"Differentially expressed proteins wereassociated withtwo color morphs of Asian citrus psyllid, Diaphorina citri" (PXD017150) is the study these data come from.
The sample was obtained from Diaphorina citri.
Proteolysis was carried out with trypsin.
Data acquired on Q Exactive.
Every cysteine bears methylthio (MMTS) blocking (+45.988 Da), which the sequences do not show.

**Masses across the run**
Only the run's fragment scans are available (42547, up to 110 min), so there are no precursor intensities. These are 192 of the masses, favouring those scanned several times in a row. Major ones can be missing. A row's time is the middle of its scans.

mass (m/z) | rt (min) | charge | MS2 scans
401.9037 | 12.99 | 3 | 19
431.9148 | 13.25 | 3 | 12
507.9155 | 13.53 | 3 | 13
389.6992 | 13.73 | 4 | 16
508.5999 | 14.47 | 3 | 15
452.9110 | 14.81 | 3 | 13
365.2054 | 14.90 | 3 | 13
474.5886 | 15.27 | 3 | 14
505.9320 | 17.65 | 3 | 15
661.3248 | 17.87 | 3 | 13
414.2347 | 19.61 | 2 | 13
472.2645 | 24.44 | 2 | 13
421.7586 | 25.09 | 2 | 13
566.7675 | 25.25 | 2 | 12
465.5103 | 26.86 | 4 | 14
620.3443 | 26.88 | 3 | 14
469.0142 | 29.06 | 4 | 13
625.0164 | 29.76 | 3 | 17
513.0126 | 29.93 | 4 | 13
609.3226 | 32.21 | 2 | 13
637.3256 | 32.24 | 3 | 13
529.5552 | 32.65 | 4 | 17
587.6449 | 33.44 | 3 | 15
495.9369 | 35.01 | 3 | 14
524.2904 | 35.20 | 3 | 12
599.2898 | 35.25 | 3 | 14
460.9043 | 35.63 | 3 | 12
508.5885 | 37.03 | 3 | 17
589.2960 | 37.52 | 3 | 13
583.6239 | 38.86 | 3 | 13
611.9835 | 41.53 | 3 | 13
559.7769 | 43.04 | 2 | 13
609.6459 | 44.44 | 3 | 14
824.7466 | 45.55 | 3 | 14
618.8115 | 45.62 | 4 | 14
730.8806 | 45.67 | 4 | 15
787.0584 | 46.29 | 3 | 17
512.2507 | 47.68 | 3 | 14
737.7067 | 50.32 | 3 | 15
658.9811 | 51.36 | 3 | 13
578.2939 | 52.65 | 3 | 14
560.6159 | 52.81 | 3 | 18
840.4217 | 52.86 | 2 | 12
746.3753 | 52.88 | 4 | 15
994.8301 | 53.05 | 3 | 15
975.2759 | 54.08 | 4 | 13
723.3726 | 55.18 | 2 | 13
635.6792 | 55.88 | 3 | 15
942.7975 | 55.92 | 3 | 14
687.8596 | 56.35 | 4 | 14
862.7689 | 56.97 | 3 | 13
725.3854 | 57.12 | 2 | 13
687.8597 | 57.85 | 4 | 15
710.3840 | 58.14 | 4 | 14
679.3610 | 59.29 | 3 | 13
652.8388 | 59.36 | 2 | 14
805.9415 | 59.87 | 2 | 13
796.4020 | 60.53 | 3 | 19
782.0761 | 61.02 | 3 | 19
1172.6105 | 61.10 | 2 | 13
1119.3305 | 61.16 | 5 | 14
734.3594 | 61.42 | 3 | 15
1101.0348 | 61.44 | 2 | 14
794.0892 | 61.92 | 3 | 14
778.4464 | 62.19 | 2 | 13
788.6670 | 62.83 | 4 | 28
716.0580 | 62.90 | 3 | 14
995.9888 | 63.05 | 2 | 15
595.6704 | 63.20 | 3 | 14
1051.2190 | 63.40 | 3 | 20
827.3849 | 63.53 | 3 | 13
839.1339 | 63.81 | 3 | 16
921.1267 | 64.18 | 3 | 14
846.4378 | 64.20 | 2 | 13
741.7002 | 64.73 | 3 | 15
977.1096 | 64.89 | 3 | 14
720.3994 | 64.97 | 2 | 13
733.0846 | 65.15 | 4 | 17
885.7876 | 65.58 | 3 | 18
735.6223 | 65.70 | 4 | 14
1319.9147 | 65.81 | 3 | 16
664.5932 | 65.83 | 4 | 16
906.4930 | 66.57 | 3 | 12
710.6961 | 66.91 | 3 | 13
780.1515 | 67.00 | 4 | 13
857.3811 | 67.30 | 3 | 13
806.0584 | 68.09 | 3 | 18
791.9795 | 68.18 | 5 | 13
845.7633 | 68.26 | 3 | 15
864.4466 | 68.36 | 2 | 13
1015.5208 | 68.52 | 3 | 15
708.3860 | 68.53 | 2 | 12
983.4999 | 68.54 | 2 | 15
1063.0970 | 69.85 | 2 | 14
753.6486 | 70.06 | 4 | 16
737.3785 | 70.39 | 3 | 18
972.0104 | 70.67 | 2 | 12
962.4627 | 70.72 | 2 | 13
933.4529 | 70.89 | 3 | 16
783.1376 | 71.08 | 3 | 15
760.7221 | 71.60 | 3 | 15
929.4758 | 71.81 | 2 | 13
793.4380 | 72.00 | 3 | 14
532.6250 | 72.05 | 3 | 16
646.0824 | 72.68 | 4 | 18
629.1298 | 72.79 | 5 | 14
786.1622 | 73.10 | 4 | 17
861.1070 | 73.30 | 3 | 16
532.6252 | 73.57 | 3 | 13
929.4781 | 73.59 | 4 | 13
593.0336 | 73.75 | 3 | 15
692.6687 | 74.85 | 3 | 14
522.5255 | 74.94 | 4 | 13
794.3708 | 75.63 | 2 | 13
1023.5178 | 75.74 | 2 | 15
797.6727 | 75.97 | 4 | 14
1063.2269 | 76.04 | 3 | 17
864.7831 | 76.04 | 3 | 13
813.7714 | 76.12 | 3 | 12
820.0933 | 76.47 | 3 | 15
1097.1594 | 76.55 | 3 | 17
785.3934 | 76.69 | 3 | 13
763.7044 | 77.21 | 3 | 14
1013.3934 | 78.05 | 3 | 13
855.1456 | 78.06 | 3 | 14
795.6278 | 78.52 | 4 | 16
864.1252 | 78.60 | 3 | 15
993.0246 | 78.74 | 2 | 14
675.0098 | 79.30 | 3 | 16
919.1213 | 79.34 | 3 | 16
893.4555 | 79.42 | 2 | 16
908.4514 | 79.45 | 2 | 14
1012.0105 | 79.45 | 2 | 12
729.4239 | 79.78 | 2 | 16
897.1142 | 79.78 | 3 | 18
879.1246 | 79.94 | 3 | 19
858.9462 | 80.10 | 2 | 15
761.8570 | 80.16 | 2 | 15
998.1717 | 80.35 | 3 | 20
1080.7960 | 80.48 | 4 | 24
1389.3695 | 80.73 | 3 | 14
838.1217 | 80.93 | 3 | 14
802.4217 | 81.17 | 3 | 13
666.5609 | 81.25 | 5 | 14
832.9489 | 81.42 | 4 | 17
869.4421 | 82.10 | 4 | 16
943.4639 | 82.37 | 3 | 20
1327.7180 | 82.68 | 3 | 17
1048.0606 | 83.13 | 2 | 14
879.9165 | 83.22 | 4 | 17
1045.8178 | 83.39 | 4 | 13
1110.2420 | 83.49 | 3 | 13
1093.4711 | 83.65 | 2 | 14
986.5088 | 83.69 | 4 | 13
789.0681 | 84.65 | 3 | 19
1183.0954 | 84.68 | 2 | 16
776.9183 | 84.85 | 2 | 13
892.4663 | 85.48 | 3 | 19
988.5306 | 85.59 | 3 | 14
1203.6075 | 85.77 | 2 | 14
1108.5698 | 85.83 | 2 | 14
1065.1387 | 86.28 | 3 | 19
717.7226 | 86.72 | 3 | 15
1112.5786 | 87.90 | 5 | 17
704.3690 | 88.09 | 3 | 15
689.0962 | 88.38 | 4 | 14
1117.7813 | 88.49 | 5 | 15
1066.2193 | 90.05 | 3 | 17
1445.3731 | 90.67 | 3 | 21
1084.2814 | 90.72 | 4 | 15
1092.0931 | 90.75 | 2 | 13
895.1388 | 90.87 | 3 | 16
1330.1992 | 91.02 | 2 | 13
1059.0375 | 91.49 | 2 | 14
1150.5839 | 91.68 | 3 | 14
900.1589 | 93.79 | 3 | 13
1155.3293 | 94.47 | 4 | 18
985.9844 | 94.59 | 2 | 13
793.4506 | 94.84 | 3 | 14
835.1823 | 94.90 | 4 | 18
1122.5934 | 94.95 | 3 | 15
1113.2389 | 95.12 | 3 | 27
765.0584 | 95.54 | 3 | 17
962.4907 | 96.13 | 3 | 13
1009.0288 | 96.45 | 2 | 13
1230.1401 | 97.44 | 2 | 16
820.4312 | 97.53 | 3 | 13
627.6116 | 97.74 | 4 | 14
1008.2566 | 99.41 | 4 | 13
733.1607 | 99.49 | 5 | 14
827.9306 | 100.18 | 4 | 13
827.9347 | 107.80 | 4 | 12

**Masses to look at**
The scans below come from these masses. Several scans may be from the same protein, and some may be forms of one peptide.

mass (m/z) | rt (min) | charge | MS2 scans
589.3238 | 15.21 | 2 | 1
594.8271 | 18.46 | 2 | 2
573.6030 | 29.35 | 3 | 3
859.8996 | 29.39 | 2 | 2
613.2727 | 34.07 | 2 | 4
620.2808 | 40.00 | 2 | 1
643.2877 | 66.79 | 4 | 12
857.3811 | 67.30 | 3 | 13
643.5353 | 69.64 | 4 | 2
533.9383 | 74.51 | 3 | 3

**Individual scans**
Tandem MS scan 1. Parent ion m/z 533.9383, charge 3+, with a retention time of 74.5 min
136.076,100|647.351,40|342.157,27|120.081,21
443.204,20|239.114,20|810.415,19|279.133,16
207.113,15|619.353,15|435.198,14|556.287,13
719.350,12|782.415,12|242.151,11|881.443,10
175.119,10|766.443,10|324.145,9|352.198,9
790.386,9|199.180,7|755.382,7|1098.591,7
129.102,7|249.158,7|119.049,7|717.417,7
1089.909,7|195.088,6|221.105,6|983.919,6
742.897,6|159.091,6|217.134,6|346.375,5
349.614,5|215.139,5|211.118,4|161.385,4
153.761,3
Ion assignments: 342.157: y2 | 443.204: y3 | 556.287: y4 | 719.350: y5 | 790.386: y6 | 435.198: b3 | 647.351: b5 | 810.415: b6 | 881.443: b7 | 324.145: y2-18 | 619.353: a5 | 782.415: a6 | 211.118: int TH-28 | 215.139: int IT | 221.105: int TH-18 | 239.114: int TH | 352.198: int ITH | 136.076: immonium Y | 159.091: immonium W
Rank 1: YRDVLYAYITHW
Confidence: confident, 99%
Protein: Flightin-like (LOC113472242, A0A3Q0JH59)

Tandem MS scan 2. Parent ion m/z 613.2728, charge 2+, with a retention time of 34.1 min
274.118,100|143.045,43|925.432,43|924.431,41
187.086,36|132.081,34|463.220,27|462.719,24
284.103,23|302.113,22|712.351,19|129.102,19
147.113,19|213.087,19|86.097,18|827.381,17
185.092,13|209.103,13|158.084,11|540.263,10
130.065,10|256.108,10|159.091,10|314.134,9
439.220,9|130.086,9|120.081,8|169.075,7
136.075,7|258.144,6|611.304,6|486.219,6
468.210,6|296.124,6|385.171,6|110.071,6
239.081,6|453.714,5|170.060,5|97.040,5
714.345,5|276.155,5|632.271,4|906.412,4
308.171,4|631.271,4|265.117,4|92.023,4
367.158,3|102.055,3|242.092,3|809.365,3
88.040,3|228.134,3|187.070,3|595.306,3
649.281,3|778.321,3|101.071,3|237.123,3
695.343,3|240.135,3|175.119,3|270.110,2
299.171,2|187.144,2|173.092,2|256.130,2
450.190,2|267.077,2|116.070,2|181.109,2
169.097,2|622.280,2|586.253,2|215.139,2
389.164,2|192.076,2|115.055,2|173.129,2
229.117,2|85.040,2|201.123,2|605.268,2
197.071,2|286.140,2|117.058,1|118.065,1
Ion assignments: 147.113: y1 | 276.155: y2 | 439.220: y3 | 540.263: y4 | 611.304: y5 | 712.351: y6 | 827.381: y7 | 924.431: y8 | 462.719: y8^2 | 302.113: b2 | 129.102: y1-18 | 130.086: y1-17 | 258.144: y2-18 | 809.365: y7-18 | 906.412: y8-18 | 453.714: y8-18^2 | 284.103: b2-18 | 88.040: a1 | 274.118: a2 | 173.092: int TA | 185.092: int PD-28 | 213.087: int PD | 237.123: int TY-28 | 265.117: int TY | 296.124: int PDT-18 | 314.134: int PDT | 385.171: int PDTA | 389.164: int DTAT | 486.219: int PDTAT | 649.281: int PDTATY | 102.055: immonium E | 136.075: immonium Y | 159.091: immonium W | 463.220: y8^2 isotope | 925.432: y8 isotope
Rank 1: DWPDTATYEK
Confidence: confident, 99%
Protein: Flightin-like (LOC113472242, A0A3Q0JH59)

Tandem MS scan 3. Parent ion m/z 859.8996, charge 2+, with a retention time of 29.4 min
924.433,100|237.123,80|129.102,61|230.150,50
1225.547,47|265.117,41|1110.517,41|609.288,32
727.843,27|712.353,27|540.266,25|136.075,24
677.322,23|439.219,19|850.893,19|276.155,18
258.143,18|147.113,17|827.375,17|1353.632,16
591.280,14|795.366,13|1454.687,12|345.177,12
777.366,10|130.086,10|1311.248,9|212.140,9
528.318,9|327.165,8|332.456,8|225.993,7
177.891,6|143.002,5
Against scan 2, the neutral mass is about 493.25 Da heavier. The peaks in common include that scan's y1, y2, y3, y4, y6, y7 and y8. Moved by the same mass: scan 2's b2 to 795.366 (b6 here).
Ion assignments: 147.113: y1 | 276.155: y2 | 439.219: y3 | 540.266: y4 | 712.353: y6 | 827.375: y7 | 924.433: y8 | 1110.517: y9 | 1225.547: y10 | 1353.632: y11 | 677.322: y11^2 | 1454.687: y12 | 727.843: y12^2 | 265.117: b2 | 609.288: b5 | 795.366: b6 | 129.102: y1-18 | 130.086: y1-17 | 258.143: y2-18 | 591.280: b5-18 | 777.366: b6-18 | 237.123: a2 | 850.893: prec-18^2 | 212.140: int TK-18 | 230.150: int TK | 327.165: int TKD-18 | 345.177: int TKD | 136.075: immonium Y
Rank 1: TYTKDWPDTATYEK
Confidence: confident, 99%
Protein: Flightin-like (LOC113472242, A0A3Q0JH59)

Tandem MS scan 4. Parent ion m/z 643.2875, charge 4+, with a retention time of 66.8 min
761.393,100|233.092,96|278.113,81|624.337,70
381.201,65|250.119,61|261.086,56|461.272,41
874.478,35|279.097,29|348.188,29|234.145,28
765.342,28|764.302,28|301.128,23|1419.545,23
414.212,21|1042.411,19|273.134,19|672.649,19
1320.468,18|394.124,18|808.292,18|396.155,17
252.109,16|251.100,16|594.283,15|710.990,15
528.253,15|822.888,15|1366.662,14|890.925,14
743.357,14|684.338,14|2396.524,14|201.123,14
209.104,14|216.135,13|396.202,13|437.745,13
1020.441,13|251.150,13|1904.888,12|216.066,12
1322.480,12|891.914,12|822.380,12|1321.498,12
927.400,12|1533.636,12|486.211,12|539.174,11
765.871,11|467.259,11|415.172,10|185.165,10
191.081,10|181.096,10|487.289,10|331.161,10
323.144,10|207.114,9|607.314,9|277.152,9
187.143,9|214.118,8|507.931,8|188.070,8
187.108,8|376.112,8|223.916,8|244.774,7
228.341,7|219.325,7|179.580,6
Ion assignments: 234.145: y2 | 348.188: y3 | 461.272: y4 | 624.337: y5 | 761.393: y6 | 381.201: y6^2 | 874.478: y7 | 437.745: y7^2 | 1366.662: y11 | 890.925: y14^2 | 594.283: y14^3 | 278.113: b2 | 216.135: y2-18 | 331.161: y3-17 | 607.314: y5-17 | 261.086: b2-17 | 539.174: b4-17 | 250.119: a2 | 209.104: int AH | 251.150: int IH | 252.109: int HN | 273.134: int HY-28 | 277.152: int YL | 279.097: int YD | 301.128: int HY | 323.144: int AHN | 394.124: int YDD | 414.212: int IHY | 415.172: int HNY | 486.211: int YAHN | 528.253: int HYLN
Rank 1: YNYDYAHNYYDDVIHYLNSK
Confidence: confident, 99%
Protein: Flightin-like (LOC113472242, A0A3Q0JH59)

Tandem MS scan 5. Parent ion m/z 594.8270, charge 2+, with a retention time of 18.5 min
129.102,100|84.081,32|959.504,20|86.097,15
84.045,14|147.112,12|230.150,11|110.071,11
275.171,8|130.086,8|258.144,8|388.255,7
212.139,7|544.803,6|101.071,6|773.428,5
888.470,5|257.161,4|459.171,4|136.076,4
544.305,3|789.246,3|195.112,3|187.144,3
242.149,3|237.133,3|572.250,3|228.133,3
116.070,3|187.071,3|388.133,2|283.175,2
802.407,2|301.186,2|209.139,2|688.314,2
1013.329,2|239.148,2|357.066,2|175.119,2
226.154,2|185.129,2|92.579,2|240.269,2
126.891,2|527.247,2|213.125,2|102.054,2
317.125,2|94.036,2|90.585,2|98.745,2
Ion assignments: 147.112: y1 | 275.171: y2 | 388.255: y3 | 888.470: y7 | 959.504: y8 | 544.305: y9^2 | 230.150: b2 | 301.186: b3 | 688.314: b6 | 129.102: y1-18 | 130.086: y1-17 | 257.161: y2-18 | 258.144: y2-17 | 212.139: b2-18 | 213.125: b2-17 | 283.175: b3-18 | 527.247: b5-18 | 388.133: int DEE[Methyl] | 459.171: int ADEE[Methyl] | 84.045: immonium E-18 | 84.081: immonium K-17 | 86.097: immonium L/I | 101.071: immonium Q | 102.054: immonium E
Rank 1: TKADEE[Methyl]LLQK
Confidence: leaning, 70%
Alternative assignments: TKADE[Methyl]ELLQK [doubtful, 20%]
The fragments leave the site open.
Protein: Flightin-like (LOC113472242, A0A3Q0JH59)

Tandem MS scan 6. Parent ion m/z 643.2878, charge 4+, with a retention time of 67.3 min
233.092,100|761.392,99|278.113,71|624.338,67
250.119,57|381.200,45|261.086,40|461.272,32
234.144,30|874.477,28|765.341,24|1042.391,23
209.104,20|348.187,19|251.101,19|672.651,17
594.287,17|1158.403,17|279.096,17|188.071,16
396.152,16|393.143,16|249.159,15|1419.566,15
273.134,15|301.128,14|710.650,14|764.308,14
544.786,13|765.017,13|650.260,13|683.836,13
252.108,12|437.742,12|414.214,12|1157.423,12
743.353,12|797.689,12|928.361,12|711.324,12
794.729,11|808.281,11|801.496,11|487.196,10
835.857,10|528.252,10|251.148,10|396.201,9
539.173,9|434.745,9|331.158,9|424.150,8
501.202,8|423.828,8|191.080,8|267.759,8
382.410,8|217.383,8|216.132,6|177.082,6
The same precursor as scan 4. The peaks in common include that scan's y3, y4, y5, y6, y6^2, y7, y7^2 and y14^3.
Ion assignments: 234.144: y2 | 348.187: y3 | 461.272: y4 | 624.338: y5 | 761.392: y6 | 381.200: y6^2 | 874.477: y7 | 437.742: y7^2 | 544.786: y9^2 | 683.836: y11^2 | 594.287: y14^3 | 710.650: y17^3 | 765.017: y18^3 | 278.113: b2 | 216.132: y2-18 | 331.158: y3-17 | 261.086: b2-17 | 424.150: b3-17 | 539.173: b4-17 | 250.119: a2 | 209.104: int AH | 251.101: int YD-28 | 251.148: int IH | 252.108: int HN | 273.134: int HY-28 | 279.096: int YD | 301.128: int HY | 393.143: int NYD | 414.214: int IHY | 487.196: int DYAH
Rank 1: YNYDYAHNYYDDVIHYLNSK
Confidence: confident, 99%
Protein: Flightin-like (LOC113472242, A0A3Q0JH59)

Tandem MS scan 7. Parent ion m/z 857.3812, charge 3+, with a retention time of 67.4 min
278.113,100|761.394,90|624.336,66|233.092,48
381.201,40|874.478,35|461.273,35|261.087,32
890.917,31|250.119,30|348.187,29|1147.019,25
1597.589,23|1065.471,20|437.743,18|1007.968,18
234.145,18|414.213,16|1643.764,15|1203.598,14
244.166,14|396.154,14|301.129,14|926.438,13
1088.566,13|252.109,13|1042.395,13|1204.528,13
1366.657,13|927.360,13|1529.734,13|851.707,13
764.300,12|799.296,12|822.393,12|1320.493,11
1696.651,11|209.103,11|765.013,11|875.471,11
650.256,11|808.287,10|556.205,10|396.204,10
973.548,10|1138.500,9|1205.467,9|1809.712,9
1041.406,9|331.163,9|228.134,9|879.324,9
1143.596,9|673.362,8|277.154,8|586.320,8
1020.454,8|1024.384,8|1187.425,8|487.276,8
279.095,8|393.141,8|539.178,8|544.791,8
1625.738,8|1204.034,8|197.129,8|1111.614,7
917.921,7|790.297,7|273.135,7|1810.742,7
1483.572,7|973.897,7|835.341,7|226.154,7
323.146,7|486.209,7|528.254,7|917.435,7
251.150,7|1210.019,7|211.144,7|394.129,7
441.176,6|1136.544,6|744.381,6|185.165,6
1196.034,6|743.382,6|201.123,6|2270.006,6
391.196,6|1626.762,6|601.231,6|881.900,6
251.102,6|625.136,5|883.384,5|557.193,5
The same neutral mass as scan 6, in a different charge state and at about the same time. Shared peaks include scan 6's y4, y5, y6, y6^2, y7, y7^2, y9^2 and y18^3.
Ion assignments: 234.145: y2 | 348.187: y3 | 461.273: y4 | 624.336: y5 | 761.394: y6 | 381.201: y6^2 | 874.478: y7 | 437.743: y7^2 | 973.548: y8 | 487.276: y8^2 | 1088.566: y9 | 544.791: y9^2 | 1203.598: y10 | 1366.657: y11 | 1529.734: y12 | 1643.764: y13 | 822.393: y13^2 | 890.917: y14^2 | 926.438: y15^2 | 1007.968: y16^2 | 1065.471: y17^2 | 1147.019: y18^2 | 765.013: y18^3 | 1204.034: y19^2 | 278.113: b2 | 441.176: b3 | 556.205: b4 | 790.297: b6 | 927.360: b7 | 1041.406: b8 | 1597.589: b12 | 799.296: b12^2 | 1696.651: b13 | 1809.712: b14 | 973.897: b15^2 | 331.163: y3-17 | 743.382: y6-18 | 1625.738: y13-18 | 1626.762: y13-17 | 881.900: y14-18^2 | 917.435: y15-18^2 | 917.921: y15-17^2 | 1138.500: y18-17^2 | 261.087: b2-17 | 539.178: b4-17 | 1024.384: b8-17 | 1187.425: b9-17 | 250.119: a2 | 851.707: prec-17^3 | 209.103: int AH | 228.134: int LN | 251.150: int IH | 252.109: int HN | 273.135: int HY-28 | 277.154: int YL | 301.129: int HY | 323.146: int AHN | 391.196: int YLN | 393.141: int NYD | 414.213: int IHY | 486.209: int YAHN | 528.254: int HYLN | 1204.528: y19^2 isotope
Rank 1: YNYDYAHNYYDDVIHYLNSK
Confidence: confident, 99%
Protein: Flightin-like (LOC113472242, A0A3Q0JH59)

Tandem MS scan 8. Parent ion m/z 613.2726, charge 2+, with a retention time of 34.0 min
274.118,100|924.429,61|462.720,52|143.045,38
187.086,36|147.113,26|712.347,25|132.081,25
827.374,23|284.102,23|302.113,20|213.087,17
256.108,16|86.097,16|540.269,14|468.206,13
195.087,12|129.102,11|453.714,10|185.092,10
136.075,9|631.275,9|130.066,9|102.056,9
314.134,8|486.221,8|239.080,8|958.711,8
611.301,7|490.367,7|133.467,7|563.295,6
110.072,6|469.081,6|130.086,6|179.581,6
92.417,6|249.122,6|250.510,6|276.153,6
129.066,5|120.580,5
The same precursor as scan 2 and at about the same time. Shared peaks include that scan's y1, y2, y4, y5, y6, y7, y8 and y8^2.
Ion assignments: 147.113: y1 | 276.153: y2 | 540.269: y4 | 611.301: y5 | 712.347: y6 | 827.374: y7 | 924.429: y8 | 462.720: y8^2 | 302.113: b2 | 129.102: y1-18 | 130.086: y1-17 | 453.714: y8-18^2 | 284.102: b2-18 | 274.118: a2 | 185.092: int PD-28 | 213.087: int PD | 314.134: int PDT | 486.221: int PDTAT | 102.056: immonium E | 136.075: immonium Y
Rank 1: DWPDTATYEK
Confidence: confident, 99%
Protein: Flightin-like (LOC113472242, A0A3Q0JH59)

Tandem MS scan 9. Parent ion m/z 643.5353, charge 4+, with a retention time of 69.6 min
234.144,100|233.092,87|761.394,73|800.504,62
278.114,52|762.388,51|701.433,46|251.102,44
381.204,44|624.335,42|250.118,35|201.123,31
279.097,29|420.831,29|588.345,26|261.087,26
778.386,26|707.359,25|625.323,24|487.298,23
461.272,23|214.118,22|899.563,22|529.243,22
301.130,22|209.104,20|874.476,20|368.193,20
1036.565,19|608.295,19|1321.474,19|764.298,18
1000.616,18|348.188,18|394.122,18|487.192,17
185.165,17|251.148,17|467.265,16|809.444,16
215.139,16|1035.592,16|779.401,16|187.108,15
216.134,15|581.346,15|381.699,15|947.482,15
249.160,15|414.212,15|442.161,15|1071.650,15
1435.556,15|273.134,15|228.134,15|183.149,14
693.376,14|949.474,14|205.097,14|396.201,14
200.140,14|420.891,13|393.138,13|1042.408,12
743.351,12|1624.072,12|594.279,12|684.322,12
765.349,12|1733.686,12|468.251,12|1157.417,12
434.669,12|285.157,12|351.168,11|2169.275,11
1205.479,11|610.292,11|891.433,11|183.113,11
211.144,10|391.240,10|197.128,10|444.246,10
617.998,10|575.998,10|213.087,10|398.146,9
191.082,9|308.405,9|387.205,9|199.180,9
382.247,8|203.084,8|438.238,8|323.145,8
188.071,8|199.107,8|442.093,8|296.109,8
Ion assignments: 234.144: y2 | 348.188: y3 | 461.272: y4 | 624.335: y5 | 761.394: y6 | 381.204: y6^2 | 874.476: y7 | 765.349: y18^3 | 278.114: b2 | 216.134: y2-18 | 444.246: y4-17 | 261.087: b2-17 | 250.118: a2 | 393.138: int NYD | 394.122: int YDD | 414.212: int IHY | 442.161: int YDY | 487.192: int DYAH
Rank 1: YNYDYAHN[Deamidated]YYDDVIHYLNSK
Confidence: doubtful, 35%
Alternative assignments: YNYDYAHNYYDDVIHYLNSK via the M+1 peak [doubtful, 15%]; YN[Deamidated]YDYAHNYYDDVIHYLNSK [doubtful, 10%]
Protein: Flightin-like (LOC113472242, A0A3Q0JH59), if the peptide is right

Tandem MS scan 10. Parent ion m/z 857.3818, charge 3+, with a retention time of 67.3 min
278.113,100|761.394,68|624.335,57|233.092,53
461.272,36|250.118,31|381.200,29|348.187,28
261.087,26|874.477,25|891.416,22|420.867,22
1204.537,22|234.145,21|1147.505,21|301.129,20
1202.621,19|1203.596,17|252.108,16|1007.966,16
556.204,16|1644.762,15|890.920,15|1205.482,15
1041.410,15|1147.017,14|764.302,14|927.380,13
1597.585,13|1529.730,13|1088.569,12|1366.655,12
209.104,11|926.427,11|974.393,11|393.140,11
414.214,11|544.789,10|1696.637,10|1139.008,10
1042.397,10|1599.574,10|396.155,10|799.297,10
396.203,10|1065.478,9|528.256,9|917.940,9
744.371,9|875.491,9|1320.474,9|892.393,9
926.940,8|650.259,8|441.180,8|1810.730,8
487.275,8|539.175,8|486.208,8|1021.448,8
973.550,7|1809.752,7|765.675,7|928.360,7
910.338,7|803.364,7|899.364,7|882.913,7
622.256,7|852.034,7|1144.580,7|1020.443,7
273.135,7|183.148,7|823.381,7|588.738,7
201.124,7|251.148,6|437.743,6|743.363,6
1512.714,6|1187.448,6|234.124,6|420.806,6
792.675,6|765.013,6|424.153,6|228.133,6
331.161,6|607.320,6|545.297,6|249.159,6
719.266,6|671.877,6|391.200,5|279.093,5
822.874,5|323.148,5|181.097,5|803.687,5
The same neutral mass as scan 6, in a different charge state and at about the same time. Shared peaks include scan 6's y4, y5, y6, y6^2, y7, y7^2, y9^2 and y18^3.
Ion assignments: 234.145: y2 | 348.187: y3 | 461.272: y4 | 624.335: y5 | 761.394: y6 | 381.200: y6^2 | 874.477: y7 | 437.743: y7^2 | 973.550: y8 | 487.275: y8^2 | 1088.569: y9 | 544.789: y9^2 | 1203.596: y10 | 1366.655: y11 | 1529.730: y12 | 890.920: y14^2 | 926.427: y15^2 | 1007.966: y16^2 | 1065.478: y17^2 | 1147.017: y18^2 | 765.013: y18^3 | 278.113: b2 | 441.180: b3 | 556.204: b4 | 719.266: b5 | 1041.410: b8 | 1597.585: b12 | 799.297: b12^2 | 1696.637: b13 | 1809.752: b14 | 331.161: y3-17 | 744.371: y6-17 | 1512.714: y12-17 | 261.087: b2-17 | 424.153: b3-17 | 539.175: b4-17 | 910.338: b7-17 | 1187.448: b9-17 | 250.118: a2 | 209.104: int AH | 228.133: int LN | 251.148: int IH | 252.108: int HN | 273.135: int HY-28 | 301.129: int HY | 323.148: int AHN | 391.200: int YLN | 393.140: int NYD | 414.214: int IHY | 486.208: int YAHN | 528.256: int HYLN | 891.416: y14^2 isotope
Rank 1: YNYDYAHNYYDDVIHYLNSK
Confidence: confident, 99%
Protein: Flightin-like (LOC113472242, A0A3Q0JH59)

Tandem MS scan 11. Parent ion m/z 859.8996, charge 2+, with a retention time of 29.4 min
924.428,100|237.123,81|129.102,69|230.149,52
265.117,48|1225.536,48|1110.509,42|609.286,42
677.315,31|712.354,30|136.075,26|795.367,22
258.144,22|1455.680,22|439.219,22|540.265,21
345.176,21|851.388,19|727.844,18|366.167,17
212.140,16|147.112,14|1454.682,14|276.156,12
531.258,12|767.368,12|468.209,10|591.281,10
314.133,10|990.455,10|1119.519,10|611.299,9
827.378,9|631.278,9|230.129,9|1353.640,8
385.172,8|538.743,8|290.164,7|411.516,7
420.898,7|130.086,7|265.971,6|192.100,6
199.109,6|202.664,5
The same precursor as scan 3 and at about the same time. The peaks in common include scan 3's y7, y8, y9, y10, y11, y11^2, y12 and y12^2.
Ion assignments: 147.112: y1 | 276.156: y2 | 439.219: y3 | 540.265: y4 | 611.299: y5 | 712.354: y6 | 827.378: y7 | 924.428: y8 | 1110.509: y9 | 1225.536: y10 | 1353.640: y11 | 677.315: y11^2 | 1454.682: y12 | 727.844: y12^2 | 265.117: b2 | 366.167: b3 | 609.286: b5 | 795.367: b6 | 129.102: y1-18 | 130.086: y1-17 | 258.144: y2-18 | 591.281: b5-18 | 237.123: a2 | 767.368: a6 | 851.388: prec-17^2 | 212.140: int TK-18 | 230.149: int TK | 314.133: int PDT | 345.176: int TKD | 385.172: int PDTA | 531.258: int TKDW | 136.075: immonium Y | 1455.680: y12 isotope
Rank 1: TYTKDWPDTATYEK
Confidence: confident, 99%
Protein: Flightin-like (LOC113472242, A0A3Q0JH59)

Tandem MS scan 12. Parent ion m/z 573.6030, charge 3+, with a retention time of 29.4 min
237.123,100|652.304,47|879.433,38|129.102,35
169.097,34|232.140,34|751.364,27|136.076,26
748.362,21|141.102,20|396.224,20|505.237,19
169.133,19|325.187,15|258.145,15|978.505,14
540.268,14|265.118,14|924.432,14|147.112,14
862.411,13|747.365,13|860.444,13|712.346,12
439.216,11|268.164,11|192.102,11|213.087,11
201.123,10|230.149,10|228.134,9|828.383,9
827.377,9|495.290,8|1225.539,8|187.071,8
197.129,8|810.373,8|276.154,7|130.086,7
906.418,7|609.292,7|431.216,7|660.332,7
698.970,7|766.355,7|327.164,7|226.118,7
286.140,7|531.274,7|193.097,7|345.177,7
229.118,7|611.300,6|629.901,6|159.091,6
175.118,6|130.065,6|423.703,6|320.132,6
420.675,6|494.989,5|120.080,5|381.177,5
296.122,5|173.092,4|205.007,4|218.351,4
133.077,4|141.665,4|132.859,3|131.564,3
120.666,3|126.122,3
The same neutral mass as scan 3, at another charge and at about the same time. Recurring here: scan 3's y1, y2, y3, y4, y6, y7, y8 and y10.
Ion assignments: 147.112: y1 | 276.154: y2 | 439.216: y3 | 540.268: y4 | 611.300: y5 | 712.346: y6 | 827.377: y7 | 924.432: y8 | 1225.539: y10 | 265.118: b2 | 609.292: b5 | 129.102: y1-18 | 130.086: y1-17 | 258.145: y2-18 | 906.418: y8-18 | 237.123: a2 | 327.164: int TKD-18 | 345.177: int TKD | 136.076: immonium Y | 159.091: immonium W | 828.383: y7 isotope
Rank 1: TYTKDWPDTATYEK
Confidence: confident, 99%
Protein: Flightin-like (LOC113472242, A0A3Q0JH59)
Probably co-isolated: APVQVFGTDGR (2+), giving 169.097: b2 | 175.118: y1 | 232.140: y2 | 268.164: b3 | 396.224: b4 | 495.290: b5 | 505.237: y5 | 652.304: y6 | 879.433: y8 | 978.505: y9

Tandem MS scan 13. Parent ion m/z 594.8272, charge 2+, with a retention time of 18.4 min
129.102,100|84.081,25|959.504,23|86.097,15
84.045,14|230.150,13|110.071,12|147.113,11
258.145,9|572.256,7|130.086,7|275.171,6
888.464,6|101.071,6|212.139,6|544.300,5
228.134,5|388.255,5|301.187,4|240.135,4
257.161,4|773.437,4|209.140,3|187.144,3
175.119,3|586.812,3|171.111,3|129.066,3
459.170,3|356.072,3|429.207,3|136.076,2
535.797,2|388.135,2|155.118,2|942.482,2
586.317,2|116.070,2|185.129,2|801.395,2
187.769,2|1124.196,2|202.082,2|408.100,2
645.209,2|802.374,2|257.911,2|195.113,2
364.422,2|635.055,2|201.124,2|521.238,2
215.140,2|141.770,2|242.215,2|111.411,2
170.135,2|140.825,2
Ion assignments: 147.113: y1 | 275.171: y2 | 388.255: y3 | 773.437: y6 | 888.464: y7 | 959.504: y8 | 544.300: y9^2 | 230.150: b2 | 301.187: b3 | 801.395: b7 | 129.102: y1-18 | 130.086: y1-17 | 257.161: y2-18 | 258.145: y2-17 | 942.482: y8-17 | 212.139: b2-18 | 586.317: prec-17^2 | 388.135: int DE[Methyl]E | 459.170: int ADE[Methyl]E | 84.045: immonium E-18 | 84.081: immonium K-17 | 86.097: immonium L/I | 101.071: immonium Q
Rank 1: TKADE[Methyl]ELLQK
Confidence: tentative, 45%
Alternative assignments: TKADEE[Methyl]LLQK [tentative, 45%]
The fragments leave the site open.
Protein: Flightin-like (LOC113472242, A0A3Q0JH59)

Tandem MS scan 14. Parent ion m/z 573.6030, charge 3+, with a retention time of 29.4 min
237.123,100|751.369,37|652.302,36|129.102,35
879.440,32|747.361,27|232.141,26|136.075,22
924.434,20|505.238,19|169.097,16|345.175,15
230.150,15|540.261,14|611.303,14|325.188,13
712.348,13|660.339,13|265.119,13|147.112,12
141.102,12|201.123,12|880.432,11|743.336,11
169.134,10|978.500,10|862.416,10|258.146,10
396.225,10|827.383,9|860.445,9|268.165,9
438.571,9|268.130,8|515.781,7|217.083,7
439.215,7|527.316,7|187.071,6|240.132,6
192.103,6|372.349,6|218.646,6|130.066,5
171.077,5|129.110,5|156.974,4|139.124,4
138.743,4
Same precursor as scan 12 and at about the same time. Shared peaks include that scan's b2, y1, y3, y4, y5, y6, y7 and y8.
Ion assignments: 147.112: y1 | 439.215: y3 | 540.261: y4 | 611.303: y5 | 712.348: y6 | 827.383: y7 | 924.434: y8 | 265.119: b2 | 129.102: y1-18 | 258.146: y2-18 | 130.066: y2-17^2 | 237.123: a2 | 345.175: int TKD | 136.075: immonium Y
Rank 1: TYTKDWPDTATYEK
Confidence: confident, 99%
Protein: Flightin-like (LOC113472242, A0A3Q0JH59)
Probably co-isolated: APVQVFGTDGR (2+), giving 169.097: b2 | 232.141: y2 | 268.165: b3 | 396.225: b4 | 505.238: y5 | 652.302: y6 | 751.369: y7 | 978.500: y9

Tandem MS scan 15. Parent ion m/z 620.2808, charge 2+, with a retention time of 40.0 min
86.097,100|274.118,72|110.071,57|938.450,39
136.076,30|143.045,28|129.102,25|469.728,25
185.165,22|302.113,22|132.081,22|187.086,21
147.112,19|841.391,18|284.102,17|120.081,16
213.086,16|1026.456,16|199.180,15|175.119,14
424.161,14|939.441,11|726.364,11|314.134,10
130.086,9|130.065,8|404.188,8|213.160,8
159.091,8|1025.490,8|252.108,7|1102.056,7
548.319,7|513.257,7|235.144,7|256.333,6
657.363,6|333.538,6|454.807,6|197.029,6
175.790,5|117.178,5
Ion assignments: 147.112: y1 | 726.364: y6 | 841.391: y7 | 938.450: y8 | 469.728: y8^2 | 302.113: b2 | 129.102: y1-18 | 130.086: y1-17 | 284.102: b2-18 | 274.118: a2 | 314.134: int PDT | 136.076: immonium Y | 159.091: immonium W
Rank 1: DWPDTATYE[Methyl]K
Confidence: doubtful, 35%
Protein: Flightin-like (LOC113472242, A0A3Q0JH59), if the peptide is right

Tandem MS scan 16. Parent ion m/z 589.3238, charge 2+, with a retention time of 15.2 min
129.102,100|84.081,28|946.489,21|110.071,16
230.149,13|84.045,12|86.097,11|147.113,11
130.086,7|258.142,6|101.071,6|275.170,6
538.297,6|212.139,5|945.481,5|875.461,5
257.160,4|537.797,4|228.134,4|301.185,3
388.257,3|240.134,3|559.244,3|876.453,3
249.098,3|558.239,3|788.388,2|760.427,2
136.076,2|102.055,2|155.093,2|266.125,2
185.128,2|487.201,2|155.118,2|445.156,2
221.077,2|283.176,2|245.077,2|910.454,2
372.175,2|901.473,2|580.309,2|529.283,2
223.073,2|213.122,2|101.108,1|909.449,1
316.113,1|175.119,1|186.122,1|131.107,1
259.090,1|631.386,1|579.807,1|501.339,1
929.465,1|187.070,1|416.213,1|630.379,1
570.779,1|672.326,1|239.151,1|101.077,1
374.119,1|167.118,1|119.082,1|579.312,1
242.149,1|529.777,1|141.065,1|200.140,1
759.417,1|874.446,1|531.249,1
Ion assignments: 147.113: y1 | 275.170: y2 | 388.257: y3 | 501.339: y4 | 630.379: y5 | 759.417: y6 | 874.446: y7 | 945.481: y8 | 230.149: b2 | 301.185: b3 | 416.213: b4 | 129.102: y1-18 | 130.086: y1-17 | 257.160: y2-18 | 258.142: y2-17 | 212.139: b2-18 | 213.122: b2-17 | 283.176: b3-18 | 579.312: prec-17^2 | 316.113: int ADE | 372.175: int EEL | 374.119: int DEE | 445.156: int ADEE | 487.201: int DEEL | 84.045: immonium E-18 | 84.081: immonium K-17 | 86.097: immonium L/I | 101.071: immonium Q | 101.108: immonium K | 102.055: immonium E | 631.386: y5 isotope | 760.427: y6 isotope | 946.489: y8 isotope
Rank 1: TKADEELLQK via the M+3 peak
Confidence: confident, 99%
Protein: Flightin-like (LOC113472242, A0A3Q0JH59)

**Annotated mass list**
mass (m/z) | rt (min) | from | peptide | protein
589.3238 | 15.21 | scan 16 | TKADEELLQK via the M+3 peak | Flightin-like (A0A3Q0JH59)
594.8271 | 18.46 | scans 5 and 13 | TKADEE[Methyl]LLQK (site uncertain) | Flightin-like (A0A3Q0JH59)
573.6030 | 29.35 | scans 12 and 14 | TYTKDWPDTATYEK | Flightin-like (A0A3Q0JH59)
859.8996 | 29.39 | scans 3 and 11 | TYTKDWPDTATYEK | Flightin-like (A0A3Q0JH59)
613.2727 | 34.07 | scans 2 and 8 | DWPDTATYEK | Flightin-like (A0A3Q0JH59)
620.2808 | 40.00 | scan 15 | DWPDTATYE[Methyl]K (only a guess) | Flightin-like (A0A3Q0JH59), if the peptide is right
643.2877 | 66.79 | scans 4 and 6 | YNYDYAHNYYDDVIHYLNSK | Flightin-like (A0A3Q0JH59)
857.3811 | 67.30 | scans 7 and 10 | YNYDYAHNYYDDVIHYLNSK | Flightin-like (A0A3Q0JH59)
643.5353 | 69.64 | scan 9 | YNYDYAHN[Deamidated]YYDDVIHYLNSK (only a guess) | Flightin-like (A0A3Q0JH59), if the peptide is right
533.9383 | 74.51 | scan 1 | YRDVLYAYITHW | Flightin-like (A0A3Q0JH59)

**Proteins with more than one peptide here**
- Scans 1, 2, 3, 4, 5, 6, 7, 8, 10, 11, 12, 13, 14 and 16: 5 peptides of Flightin-like (LOC113472242, A0A3Q0JH59). These scans cover residues 36-55, 79-102 and 122-133 of its 133 residues. Scans 9 and 15 may belong here too.